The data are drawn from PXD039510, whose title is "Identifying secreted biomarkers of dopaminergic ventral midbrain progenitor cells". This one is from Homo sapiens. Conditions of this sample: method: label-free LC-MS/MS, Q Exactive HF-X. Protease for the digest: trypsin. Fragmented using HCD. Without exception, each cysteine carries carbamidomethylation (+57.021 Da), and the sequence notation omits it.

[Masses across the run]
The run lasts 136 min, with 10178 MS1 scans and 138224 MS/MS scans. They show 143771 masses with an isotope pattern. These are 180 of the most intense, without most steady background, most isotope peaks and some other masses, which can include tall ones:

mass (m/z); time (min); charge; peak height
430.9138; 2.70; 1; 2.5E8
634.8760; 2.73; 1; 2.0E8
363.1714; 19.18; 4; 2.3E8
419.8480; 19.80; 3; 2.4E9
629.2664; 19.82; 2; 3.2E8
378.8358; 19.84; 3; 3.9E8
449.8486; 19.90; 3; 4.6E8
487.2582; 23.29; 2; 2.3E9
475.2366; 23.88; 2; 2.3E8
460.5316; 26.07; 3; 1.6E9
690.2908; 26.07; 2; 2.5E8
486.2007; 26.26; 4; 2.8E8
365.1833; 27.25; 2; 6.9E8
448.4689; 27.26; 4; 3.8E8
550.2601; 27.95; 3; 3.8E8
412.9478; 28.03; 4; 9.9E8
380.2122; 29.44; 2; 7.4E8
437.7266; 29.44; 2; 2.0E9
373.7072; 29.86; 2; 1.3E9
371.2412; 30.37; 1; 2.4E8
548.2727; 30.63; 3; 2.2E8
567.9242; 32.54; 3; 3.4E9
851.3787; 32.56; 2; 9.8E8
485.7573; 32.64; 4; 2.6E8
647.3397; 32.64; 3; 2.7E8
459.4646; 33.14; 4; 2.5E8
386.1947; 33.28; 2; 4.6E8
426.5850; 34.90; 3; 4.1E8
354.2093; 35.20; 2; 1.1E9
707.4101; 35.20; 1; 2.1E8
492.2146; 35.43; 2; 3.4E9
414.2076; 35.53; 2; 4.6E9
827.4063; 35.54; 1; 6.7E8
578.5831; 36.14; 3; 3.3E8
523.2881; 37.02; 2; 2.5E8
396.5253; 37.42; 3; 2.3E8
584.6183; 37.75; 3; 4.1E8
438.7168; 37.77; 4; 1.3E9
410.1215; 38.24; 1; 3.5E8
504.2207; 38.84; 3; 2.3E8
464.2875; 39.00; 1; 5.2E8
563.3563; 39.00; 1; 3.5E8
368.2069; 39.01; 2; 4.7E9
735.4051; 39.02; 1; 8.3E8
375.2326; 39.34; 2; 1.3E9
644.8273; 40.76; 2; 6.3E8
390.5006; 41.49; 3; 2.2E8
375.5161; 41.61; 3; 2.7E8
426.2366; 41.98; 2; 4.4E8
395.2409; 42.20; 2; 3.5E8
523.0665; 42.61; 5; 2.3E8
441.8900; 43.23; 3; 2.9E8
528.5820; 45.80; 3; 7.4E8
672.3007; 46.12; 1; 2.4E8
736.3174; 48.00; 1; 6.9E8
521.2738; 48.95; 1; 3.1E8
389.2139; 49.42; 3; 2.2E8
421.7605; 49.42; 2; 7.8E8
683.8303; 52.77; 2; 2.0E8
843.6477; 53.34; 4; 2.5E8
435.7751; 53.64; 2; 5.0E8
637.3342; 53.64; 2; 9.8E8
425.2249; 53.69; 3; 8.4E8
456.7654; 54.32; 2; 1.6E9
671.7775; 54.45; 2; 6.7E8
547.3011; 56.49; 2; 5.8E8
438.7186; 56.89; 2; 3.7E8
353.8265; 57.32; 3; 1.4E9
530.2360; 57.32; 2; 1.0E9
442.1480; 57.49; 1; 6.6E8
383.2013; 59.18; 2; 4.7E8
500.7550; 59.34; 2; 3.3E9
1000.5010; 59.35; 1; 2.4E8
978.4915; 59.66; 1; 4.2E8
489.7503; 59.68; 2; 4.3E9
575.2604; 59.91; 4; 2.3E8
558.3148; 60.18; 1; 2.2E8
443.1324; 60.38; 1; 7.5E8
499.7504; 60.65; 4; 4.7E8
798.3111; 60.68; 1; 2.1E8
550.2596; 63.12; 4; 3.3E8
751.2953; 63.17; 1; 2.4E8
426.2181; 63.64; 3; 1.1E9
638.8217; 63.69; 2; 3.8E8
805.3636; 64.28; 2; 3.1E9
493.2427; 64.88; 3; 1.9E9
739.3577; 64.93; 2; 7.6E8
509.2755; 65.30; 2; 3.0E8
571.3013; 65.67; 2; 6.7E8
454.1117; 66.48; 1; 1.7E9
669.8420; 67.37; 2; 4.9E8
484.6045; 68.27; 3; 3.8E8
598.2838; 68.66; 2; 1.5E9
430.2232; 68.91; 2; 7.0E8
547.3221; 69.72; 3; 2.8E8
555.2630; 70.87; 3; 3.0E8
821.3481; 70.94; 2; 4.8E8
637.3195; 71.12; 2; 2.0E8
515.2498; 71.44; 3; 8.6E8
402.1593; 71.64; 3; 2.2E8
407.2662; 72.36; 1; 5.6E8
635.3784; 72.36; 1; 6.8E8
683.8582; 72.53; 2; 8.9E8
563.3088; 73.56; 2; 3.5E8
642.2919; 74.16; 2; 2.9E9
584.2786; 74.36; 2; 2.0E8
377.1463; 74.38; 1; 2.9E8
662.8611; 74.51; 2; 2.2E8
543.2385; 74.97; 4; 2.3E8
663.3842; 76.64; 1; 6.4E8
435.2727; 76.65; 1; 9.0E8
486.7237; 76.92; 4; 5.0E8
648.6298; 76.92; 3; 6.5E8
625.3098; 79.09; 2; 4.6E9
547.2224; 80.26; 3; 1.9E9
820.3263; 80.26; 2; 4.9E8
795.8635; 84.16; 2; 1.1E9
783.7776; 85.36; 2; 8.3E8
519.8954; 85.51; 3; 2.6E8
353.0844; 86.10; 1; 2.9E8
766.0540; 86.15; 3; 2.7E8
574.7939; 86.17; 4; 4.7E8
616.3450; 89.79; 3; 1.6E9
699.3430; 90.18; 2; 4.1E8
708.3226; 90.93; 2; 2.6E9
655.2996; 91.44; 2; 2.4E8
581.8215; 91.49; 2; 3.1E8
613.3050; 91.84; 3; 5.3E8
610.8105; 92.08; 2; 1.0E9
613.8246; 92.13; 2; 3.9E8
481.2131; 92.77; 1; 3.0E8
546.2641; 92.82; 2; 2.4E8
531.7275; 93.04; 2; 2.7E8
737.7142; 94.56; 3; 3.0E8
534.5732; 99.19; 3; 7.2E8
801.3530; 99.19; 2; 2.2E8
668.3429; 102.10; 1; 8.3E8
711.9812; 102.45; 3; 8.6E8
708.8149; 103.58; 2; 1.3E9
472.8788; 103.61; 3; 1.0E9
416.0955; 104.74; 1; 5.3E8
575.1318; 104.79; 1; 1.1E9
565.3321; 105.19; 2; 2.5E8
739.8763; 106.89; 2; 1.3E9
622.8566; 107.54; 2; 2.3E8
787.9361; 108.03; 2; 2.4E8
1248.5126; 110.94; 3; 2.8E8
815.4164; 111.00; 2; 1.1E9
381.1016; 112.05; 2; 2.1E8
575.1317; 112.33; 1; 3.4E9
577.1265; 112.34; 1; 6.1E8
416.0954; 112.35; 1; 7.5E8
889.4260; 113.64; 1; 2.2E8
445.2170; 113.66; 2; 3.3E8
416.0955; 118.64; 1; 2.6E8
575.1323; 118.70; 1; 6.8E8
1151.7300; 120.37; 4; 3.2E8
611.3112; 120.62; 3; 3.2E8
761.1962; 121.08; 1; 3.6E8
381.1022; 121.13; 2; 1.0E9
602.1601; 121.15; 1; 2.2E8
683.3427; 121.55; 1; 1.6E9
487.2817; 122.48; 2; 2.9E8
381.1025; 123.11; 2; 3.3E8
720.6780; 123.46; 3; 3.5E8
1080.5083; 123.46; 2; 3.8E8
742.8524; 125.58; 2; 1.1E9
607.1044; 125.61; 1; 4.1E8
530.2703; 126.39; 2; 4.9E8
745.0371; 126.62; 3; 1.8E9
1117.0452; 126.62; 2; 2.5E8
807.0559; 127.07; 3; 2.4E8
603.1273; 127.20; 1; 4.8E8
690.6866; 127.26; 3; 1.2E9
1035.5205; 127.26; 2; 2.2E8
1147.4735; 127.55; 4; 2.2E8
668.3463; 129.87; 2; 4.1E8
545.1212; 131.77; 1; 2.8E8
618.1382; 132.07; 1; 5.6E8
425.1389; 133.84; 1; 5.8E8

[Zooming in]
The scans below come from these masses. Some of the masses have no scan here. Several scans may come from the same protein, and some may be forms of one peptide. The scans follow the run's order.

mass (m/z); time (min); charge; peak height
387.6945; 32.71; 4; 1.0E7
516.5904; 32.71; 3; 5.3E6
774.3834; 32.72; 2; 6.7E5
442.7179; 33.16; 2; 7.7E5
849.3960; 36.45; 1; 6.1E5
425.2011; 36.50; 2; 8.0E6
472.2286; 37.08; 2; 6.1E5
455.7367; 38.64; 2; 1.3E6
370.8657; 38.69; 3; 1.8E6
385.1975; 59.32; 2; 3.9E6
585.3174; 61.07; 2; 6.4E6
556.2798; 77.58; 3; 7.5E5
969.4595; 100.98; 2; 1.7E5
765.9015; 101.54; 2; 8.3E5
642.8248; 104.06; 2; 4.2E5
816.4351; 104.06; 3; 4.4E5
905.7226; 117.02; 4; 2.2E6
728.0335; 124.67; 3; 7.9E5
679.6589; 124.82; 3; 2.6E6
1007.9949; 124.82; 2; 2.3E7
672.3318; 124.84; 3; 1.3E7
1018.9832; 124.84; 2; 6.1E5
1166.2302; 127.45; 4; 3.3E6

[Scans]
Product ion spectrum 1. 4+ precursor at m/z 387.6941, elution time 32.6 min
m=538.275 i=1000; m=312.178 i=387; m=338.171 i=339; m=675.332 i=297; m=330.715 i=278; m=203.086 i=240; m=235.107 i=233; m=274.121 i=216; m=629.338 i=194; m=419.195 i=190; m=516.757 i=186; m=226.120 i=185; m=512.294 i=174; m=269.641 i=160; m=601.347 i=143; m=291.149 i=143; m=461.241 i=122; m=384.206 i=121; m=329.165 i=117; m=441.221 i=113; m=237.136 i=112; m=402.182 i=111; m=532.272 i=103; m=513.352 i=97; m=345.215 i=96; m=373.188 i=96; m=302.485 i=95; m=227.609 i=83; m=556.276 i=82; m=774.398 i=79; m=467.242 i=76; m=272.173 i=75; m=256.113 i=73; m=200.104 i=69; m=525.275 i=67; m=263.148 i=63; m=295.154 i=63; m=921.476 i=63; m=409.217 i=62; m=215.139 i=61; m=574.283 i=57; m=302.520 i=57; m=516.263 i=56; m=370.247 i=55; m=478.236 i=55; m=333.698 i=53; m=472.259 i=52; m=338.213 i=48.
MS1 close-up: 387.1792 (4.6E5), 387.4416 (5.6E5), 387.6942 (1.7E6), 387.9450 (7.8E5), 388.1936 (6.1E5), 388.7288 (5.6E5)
Best match: MAAQPQFVHPEHR (almost certain)
From: Calsyntenin-1 (CLSTN1, O94985)
Peak identities: [(200.104, "int AQ"), (203.086, "b2"), (226.120, "int QP"), (237.136, "int VH"), (256.113, "b3-H2O"), (269.641, "y4++"), (274.121, "b3"), (295.154, "y2-NH3"), (312.178, "y2"), (329.165, "y5-H2O++"), (338.171, "y5++"), (373.188, "int PQF"), (384.206, "int FVH"), (402.182, "b4"), (441.221, "y3"), (461.241, "y7++"), (472.259, "int PQFV"), (516.263, "y8-H2O++"), (516.757, "y8-NH3++"), (525.275, "y8++"), (538.275, "y4"), (675.332, "y5"), (774.398, "y6"), (921.476, "y7")]

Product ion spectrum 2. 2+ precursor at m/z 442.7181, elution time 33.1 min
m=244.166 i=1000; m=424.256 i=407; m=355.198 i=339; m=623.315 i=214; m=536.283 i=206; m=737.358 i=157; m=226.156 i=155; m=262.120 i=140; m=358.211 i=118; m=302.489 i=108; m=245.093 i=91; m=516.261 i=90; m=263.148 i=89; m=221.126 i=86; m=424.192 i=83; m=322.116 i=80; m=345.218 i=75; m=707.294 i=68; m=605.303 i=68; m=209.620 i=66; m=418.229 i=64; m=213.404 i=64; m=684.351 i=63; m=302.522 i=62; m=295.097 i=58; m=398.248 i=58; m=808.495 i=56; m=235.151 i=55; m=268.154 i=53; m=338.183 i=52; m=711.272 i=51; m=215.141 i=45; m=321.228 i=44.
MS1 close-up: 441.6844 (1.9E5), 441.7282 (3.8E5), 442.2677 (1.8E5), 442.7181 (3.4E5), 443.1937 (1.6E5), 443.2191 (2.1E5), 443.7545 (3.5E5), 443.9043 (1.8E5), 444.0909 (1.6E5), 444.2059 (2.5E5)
Best match: FNSPTYR (almost certain)
From: Protocadherin-16 (DCHS1, Q96JQ0)
Peak identities: [(245.093, "b2-NH3"), (262.120, "b2"), (338.183, "y2"), (536.283, "y4"), (605.303, "y5-H2O"), (623.315, "y5"), (737.358, "y6")]

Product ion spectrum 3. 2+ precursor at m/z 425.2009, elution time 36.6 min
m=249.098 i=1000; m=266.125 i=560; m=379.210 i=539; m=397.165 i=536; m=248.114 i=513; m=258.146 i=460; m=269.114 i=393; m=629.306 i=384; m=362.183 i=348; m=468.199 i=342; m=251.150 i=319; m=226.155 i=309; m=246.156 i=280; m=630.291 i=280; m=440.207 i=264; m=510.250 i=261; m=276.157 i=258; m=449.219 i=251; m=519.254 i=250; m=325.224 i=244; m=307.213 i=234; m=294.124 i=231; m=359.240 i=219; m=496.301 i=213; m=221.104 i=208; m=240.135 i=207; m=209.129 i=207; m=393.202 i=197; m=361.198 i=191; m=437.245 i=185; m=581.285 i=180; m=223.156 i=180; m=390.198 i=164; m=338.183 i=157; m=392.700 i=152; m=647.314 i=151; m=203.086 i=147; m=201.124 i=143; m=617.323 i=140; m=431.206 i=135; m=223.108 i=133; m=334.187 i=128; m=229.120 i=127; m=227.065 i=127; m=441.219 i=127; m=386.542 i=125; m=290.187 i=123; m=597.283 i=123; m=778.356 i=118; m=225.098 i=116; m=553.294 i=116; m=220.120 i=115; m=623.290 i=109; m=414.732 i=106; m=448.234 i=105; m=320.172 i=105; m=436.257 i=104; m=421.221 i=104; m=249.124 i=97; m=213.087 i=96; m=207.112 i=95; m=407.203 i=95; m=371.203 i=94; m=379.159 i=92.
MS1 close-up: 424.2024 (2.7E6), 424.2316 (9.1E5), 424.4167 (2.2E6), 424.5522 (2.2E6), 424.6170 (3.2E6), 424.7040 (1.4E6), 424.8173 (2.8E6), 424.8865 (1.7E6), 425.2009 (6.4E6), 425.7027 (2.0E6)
Best match: AMQHISY (highly likely)
From: Calsyntenin-1 (CLSTN1, O94985)
Peak identities: [(203.086, "b2"), (269.114, "y2"), (440.207, "a4"), (468.199, "b4"), (519.254, "y4"), (553.294, "a5"), (581.285, "b5"), (629.306, "y5-H2O"), (630.291, "y5-NH3"), (647.314, "y5"), (778.356, "y6")]

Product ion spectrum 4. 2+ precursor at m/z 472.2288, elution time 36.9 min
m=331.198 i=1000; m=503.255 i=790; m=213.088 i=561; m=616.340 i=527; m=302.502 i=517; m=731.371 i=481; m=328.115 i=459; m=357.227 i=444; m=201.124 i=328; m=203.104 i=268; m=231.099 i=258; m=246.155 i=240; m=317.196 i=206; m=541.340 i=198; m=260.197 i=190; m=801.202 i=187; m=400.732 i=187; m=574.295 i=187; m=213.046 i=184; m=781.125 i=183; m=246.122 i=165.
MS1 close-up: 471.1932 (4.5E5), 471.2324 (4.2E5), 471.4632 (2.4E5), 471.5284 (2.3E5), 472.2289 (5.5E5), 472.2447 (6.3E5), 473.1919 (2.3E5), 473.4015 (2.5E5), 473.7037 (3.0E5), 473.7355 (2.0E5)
Best match: DPDLGEAAR (almost certain)
From: Protocadherin-16 (DCHS1, Q96JQ0)
Peak identities: [(213.088, "b2"), (246.155, "y2"), (317.196, "y3"), (328.115, "b3"), (503.255, "y5"), (616.340, "y6"), (731.371, "y7")]

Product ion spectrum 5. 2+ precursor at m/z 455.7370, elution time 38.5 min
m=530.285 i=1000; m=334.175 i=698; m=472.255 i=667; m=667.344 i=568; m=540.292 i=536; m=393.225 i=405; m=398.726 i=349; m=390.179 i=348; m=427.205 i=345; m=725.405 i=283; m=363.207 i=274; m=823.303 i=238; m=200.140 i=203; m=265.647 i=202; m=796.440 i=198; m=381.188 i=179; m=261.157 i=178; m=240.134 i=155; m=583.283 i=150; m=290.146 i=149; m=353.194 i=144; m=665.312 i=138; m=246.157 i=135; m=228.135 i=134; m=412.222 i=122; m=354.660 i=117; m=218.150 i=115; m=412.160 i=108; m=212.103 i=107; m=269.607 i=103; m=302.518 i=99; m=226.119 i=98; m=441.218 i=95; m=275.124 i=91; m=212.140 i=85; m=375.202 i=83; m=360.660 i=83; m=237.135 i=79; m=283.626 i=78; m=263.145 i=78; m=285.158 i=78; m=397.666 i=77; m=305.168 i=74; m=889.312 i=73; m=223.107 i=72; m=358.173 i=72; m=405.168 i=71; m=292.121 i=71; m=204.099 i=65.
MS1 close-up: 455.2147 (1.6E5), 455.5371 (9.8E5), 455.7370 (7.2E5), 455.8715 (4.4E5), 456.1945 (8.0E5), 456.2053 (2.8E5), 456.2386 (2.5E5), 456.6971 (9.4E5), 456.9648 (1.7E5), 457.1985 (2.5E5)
Best match: SGVHHFAR (almost certain)
From: Calsyntenin-1 (CLSTN1, O94985)
Peak identities: [(226.119, "b3-H2O"), (246.157, "y2"), (265.647, "y4++"), (334.175, "y5++"), (353.194, "a4"), (381.188, "b4"), (393.225, "y3"), (412.222, "y7++"), (530.285, "y4"), (665.312, "b6"), (667.344, "y5")]

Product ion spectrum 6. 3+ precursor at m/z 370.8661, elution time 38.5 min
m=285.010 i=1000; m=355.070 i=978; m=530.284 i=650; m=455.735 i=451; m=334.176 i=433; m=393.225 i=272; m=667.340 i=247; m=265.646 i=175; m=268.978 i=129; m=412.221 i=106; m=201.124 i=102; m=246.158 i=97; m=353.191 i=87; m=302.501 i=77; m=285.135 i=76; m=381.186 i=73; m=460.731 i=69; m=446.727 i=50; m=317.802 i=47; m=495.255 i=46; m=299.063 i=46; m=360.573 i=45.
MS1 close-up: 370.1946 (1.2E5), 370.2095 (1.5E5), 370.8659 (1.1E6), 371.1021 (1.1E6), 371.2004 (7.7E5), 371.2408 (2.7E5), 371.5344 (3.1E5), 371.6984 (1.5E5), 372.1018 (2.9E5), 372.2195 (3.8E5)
Relative to scan 5, this peptide measures about 200.12 Da heavier. The peaks in common include scan 5's y2, y3, y4, y4++, y5, y5++ and y7++.
Best match: SLSGVHHFAR (almost certain)
From: Calsyntenin-1 (CLSTN1, O94985)
Peak identities: [(201.124, "b2"), (246.158, "y2"), (265.646, "y4++"), (285.135, "int HF"), (334.176, "y5++"), (381.186, "int SGVH"), (393.225, "y3"), (412.221, "y7++"), (446.727, "y8-H2O++"), (455.735, "y8++"), (530.284, "y4"), (667.340, "y5")]

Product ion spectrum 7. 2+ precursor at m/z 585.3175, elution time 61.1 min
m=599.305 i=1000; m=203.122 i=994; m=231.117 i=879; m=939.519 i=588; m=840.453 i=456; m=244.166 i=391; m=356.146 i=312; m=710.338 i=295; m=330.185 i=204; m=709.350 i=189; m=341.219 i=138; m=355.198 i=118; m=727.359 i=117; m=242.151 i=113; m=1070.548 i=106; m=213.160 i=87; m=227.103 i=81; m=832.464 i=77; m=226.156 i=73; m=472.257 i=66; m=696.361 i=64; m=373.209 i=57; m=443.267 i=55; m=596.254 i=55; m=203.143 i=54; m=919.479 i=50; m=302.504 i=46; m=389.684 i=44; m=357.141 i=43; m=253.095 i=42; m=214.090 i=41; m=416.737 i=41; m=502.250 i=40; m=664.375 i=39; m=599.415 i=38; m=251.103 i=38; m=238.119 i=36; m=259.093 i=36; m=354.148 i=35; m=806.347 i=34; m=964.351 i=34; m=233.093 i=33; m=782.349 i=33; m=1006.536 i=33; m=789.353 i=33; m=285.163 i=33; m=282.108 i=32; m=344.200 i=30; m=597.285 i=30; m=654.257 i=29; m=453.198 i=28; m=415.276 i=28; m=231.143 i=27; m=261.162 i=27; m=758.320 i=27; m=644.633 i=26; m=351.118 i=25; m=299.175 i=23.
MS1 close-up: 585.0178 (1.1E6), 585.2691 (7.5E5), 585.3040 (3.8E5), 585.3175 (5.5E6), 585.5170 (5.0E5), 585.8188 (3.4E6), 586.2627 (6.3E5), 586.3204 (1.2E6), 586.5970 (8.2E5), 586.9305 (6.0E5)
Best match: VMVLQPEEPK (almost certain)
From: Calsyntenin-1 (CLSTN1, O94985)
Peak identities: [(203.122, "a2"), (213.160, "int VL"), (226.156, "y2-H2O"), (227.103, "int PE"), (231.117, "b2"), (242.151, "int LQ"), (244.166, "y2"), (259.093, "int EE"), (330.185, "b3"), (341.219, "int VLQ"), (344.200, "int MVL"), (355.198, "y3-H2O"), (356.146, "int PEE"), (373.209, "y3"), (415.276, "a4"), (443.267, "b4"), (453.198, "int PEEP"), (472.257, "int MVLQ"), (502.250, "y4"), (599.305, "y5"), (709.350, "y6-H2O"), (710.338, "y6-NH3"), (727.359, "y6"), (840.453, "y7"), (939.519, "y8"), (1070.548, "y9")]

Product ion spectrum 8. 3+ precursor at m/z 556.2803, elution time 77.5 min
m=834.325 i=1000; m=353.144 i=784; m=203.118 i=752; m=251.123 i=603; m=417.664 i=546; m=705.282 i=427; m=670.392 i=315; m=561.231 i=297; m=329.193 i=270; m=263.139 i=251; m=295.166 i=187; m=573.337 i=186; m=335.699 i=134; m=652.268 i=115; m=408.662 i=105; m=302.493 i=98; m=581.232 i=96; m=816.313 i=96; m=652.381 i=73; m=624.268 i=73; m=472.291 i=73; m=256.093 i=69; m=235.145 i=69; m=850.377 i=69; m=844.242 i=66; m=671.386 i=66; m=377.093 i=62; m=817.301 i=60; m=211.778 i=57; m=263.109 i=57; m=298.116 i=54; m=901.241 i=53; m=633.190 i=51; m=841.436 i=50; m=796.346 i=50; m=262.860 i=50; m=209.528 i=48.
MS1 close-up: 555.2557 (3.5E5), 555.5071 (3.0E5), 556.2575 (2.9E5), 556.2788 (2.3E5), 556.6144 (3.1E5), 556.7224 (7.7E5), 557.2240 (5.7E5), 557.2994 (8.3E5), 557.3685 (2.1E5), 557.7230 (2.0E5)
Best match: DVNDHAPTFPTSPLR (highly likely)
From: Protocadherin-16 (DCHS1, Q96JQ0)
Peak identities: [(335.699, "y6++"), (472.291, "y4"), (573.337, "y5"), (581.232, "b5"), (652.268, "b6"), (652.381, "y6-H2O"), (670.392, "y6"), (850.377, "b8")]

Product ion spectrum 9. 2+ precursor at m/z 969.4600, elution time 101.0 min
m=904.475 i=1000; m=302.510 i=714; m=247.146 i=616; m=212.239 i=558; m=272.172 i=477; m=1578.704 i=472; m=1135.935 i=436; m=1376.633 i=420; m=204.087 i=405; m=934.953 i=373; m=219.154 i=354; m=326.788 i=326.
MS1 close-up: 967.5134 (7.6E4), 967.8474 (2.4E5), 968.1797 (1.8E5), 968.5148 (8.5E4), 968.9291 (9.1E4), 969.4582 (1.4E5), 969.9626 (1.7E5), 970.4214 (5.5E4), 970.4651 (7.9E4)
Best match: VFLSDENDNPPQFYPR (highly likely)
From: Protocadherin-16 (DCHS1, Q96JQ0)
Peak identities: [(219.154, "a2"), (247.146, "b2"), (272.172, "y2"), (904.475, "y7"), (1376.633, "y11"), (1578.704, "y13")]

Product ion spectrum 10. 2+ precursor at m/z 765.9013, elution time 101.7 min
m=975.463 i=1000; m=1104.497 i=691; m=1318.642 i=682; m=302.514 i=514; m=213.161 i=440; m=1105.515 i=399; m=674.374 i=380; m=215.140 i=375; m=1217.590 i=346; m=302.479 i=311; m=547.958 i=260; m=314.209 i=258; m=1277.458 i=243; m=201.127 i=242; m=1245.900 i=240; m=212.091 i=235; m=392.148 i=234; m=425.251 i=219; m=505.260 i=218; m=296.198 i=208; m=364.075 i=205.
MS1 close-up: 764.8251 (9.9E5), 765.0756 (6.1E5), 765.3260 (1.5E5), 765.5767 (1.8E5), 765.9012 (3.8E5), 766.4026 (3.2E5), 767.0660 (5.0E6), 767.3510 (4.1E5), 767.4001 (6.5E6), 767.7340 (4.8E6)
Best match: VLTLEGEDLGELDK (highly likely)
From: Calsyntenin-1 (CLSTN1, O94985)
Peak identities: [(213.161, "b2"), (215.140, "int LT"), (296.198, "b3-H2O"), (314.209, "b3"), (674.374, "y6"), (975.463, "y9"), (1104.497, "y10"), (1217.590, "y11"), (1318.642, "y12")]

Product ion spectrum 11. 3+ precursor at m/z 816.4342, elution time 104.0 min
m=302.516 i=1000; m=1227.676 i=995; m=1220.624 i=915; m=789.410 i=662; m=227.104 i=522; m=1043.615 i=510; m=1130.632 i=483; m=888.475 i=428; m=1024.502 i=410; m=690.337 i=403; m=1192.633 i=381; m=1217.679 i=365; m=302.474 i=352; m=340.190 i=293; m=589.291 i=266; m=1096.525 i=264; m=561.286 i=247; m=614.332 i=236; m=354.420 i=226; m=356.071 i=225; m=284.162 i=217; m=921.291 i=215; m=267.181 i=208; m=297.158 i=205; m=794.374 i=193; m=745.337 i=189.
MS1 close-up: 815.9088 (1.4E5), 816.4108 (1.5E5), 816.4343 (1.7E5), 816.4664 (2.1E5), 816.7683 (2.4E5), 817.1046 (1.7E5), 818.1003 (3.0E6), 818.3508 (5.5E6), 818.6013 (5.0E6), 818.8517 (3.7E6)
Best match: LETRPGPDGTPVPELVVTGELDR (highly likely)
From: Protocadherin-16 (DCHS1, Q96JQ0)
Peak identities: [(227.104, "int PE"), (561.286, "b11++"), (589.291, "y5"), (614.332, "y11++"), (690.337, "y6"), (789.410, "y7"), (888.475, "y8"), (1024.502, "b10"), (1192.633, "a12"), (1220.624, "b12")]

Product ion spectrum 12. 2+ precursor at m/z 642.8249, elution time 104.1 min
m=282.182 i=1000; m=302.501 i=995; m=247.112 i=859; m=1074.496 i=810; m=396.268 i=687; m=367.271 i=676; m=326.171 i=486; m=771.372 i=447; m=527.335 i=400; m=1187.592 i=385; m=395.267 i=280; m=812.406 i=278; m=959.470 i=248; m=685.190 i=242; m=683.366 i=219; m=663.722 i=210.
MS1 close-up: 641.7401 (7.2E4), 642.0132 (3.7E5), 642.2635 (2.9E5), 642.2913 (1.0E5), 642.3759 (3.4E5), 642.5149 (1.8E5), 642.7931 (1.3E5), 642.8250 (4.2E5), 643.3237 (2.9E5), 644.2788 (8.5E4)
Best match: PLDFEAGPPWR (almost certain)
From: Protocadherin-16 (DCHS1, Q96JQ0)
Peak identities: [(326.171, "b3"), (683.366, "y6"), (812.406, "y7"), (959.470, "y8"), (1074.496, "y9"), (1187.592, "y10")]

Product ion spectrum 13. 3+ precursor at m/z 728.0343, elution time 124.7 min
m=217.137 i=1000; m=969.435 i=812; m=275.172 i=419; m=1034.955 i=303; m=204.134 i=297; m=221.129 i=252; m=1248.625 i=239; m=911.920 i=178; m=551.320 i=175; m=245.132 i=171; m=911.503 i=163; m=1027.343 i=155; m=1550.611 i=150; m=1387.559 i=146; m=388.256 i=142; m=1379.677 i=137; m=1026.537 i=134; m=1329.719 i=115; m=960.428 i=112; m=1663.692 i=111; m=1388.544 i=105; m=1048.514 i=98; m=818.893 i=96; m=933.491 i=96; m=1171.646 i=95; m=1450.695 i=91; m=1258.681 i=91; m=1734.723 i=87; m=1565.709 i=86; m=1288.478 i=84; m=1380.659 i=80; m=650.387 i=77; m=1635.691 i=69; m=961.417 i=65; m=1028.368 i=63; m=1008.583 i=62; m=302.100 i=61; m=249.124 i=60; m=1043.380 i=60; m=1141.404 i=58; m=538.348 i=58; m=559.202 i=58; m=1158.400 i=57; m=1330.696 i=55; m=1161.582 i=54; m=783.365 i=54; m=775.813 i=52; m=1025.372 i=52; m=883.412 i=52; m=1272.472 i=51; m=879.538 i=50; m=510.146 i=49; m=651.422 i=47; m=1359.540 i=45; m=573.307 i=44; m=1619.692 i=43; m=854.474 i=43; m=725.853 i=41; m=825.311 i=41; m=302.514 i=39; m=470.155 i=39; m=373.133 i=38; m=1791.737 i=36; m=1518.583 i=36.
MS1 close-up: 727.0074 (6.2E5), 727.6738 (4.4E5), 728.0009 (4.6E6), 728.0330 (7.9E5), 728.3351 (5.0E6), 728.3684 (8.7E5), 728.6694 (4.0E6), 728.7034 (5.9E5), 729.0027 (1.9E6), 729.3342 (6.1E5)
Best match: TFTGVDTMASYEEVLHLLR (highly likely)
From: Calsyntenin-1 (CLSTN1, O94985)
Peak identities: [(221.129, "a2"), (249.124, "b2"), (538.348, "y4"), (879.538, "y7"), (1008.583, "y8"), (1171.646, "y9"), (1258.681, "y10"), (1329.719, "y11")]

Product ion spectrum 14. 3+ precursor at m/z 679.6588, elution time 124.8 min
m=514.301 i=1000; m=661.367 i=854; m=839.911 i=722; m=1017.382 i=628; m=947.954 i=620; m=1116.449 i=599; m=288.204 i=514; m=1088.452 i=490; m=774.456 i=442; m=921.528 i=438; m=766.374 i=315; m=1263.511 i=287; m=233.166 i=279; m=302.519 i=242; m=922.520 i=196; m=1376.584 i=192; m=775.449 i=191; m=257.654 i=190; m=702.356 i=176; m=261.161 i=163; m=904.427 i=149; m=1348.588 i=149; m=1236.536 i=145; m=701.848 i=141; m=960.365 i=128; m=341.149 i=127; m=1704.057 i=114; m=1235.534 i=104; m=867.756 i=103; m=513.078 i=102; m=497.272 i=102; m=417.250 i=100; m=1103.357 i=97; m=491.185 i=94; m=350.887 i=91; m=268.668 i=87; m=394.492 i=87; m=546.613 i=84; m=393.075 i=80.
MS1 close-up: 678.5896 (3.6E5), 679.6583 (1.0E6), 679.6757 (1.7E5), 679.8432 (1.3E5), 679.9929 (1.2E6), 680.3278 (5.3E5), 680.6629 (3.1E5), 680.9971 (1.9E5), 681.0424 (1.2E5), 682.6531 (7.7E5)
Best match: AASEFESSEGVFLFPELR, carrying a sodium ion in place of a proton (+21.982 Da) at an undetermined site (highly likely)
From: Calsyntenin-1 (CLSTN1, O94985)
Peak identities: [(233.166, "int FL-CO"), (257.654, "y4++"), (261.161, "int FL"), (288.204, "y2"), (341.149, "b4-H2O"), (417.250, "y3"), (497.272, "y4-NH3"), (514.301, "y4"), (661.367, "y5"), (701.848, "y12++"), (702.356, "y12++ M+1"), (766.374, "y13++"), (774.456, "y6"), (839.911, "y14++"), (904.427, "y15++"), (921.528, "y7"), (947.954, "y16++"), (960.365, "b9"), (1017.382, "b10"), (1088.452, "a11"), (1116.449, "b11"), (1263.511, "b12"), (1376.584, "b13")]

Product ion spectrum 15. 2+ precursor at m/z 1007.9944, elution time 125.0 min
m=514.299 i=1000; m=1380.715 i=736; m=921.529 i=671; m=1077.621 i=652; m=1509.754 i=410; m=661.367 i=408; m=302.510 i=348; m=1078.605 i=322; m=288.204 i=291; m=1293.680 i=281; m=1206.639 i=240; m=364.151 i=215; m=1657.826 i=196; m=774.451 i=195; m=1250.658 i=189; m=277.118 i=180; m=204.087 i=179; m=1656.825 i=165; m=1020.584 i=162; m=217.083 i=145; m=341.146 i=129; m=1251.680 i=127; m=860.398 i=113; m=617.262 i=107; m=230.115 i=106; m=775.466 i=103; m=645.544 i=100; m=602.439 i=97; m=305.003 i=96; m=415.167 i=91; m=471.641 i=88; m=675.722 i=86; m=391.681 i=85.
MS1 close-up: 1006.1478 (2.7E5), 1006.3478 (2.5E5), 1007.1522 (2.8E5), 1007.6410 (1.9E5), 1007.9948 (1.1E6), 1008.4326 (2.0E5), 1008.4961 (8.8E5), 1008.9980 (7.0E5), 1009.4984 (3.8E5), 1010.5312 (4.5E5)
Compared with scan 14, the neutral mass is about 21.98 Da lighter. Recurring here: scan 14's y2, y4, y5, y6 and y7.
Best match: AASEFESSEGVFLFPELR (almost certain)
From: Calsyntenin-1 (CLSTN1, O94985)
Peak identities: [(217.083, "int SE"), (230.115, "b3"), (277.118, "int EF"), (288.204, "y2"), (341.146, "b4-H2O"), (364.151, "int SEF"), (514.299, "y4"), (617.262, "b6-H2O"), (661.367, "y5"), (774.451, "y6"), (921.529, "y7"), (1020.584, "y8"), (1077.621, "y9"), (1206.639, "y10"), (1293.680, "y11"), (1380.715, "y12"), (1509.754, "y13"), (1656.825, "y14"), (1657.826, "y14 M+1")]

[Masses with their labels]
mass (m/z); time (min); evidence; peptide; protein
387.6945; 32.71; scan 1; MAAQPQFVHPEHR; CLSTN1
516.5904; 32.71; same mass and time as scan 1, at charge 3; MAAQPQFVHPEHR; CLSTN1
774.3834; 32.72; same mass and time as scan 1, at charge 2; MAAQPQFVHPEHR; CLSTN1
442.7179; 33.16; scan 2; FNSPTYR; DCHS1
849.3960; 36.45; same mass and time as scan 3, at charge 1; AMQHISY; CLSTN1
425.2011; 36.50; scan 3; AMQHISY; CLSTN1
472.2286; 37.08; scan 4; DPDLGEAAR; DCHS1
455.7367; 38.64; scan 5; SGVHHFAR; CLSTN1
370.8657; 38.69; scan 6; SLSGVHHFAR; CLSTN1
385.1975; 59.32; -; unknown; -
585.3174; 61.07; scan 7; VMVLQPEEPK; CLSTN1
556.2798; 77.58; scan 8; DVNDHAPTFPTSPLR; DCHS1
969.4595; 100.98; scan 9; VFLSDENDNPPQFYPR; DCHS1
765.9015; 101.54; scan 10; VLTLEGEDLGELDK; CLSTN1
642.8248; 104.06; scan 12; PLDFEAGPPWR; DCHS1
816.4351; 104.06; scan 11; LETRPGPDGTPVPELVVTGELDR; DCHS1
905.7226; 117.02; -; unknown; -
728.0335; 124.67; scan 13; TFTGVDTMASYEEVLHLLR; CLSTN1
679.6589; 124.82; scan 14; AASEFESSEGVFLFPELR with a sodium ion in place of a proton (+21.982 Da); the site is not settled; CLSTN1
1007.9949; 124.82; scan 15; AASEFESSEGVFLFPELR; CLSTN1
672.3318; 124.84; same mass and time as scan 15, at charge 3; AASEFESSEGVFLFPELR; CLSTN1
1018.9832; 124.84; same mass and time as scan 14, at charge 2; AASEFESSEGVFLFPELR + a sodium ion in place of a proton (+21.982 Da) (site open); CLSTN1
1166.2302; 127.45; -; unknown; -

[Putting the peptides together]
- Scans 1, 3, 5, 6, 7, 10, 13, 14 and 15: 8 peptides of Calsyntenin-1 (CLSTN1, O94985). These scans cover residues 587-607, 645-654, 656-683, 758-776 and 825-837 of its 981 residues.
- Scans 2, 4, 8, 9, 11 and 12: 6 peptides of Protocadherin-16 (DCHS1, Q96JQ0). These scans cover residues 193-215, 673-688, 1000-1006, 1393-1403, 1571-1579 and 1952-1966 of its 3298 residues.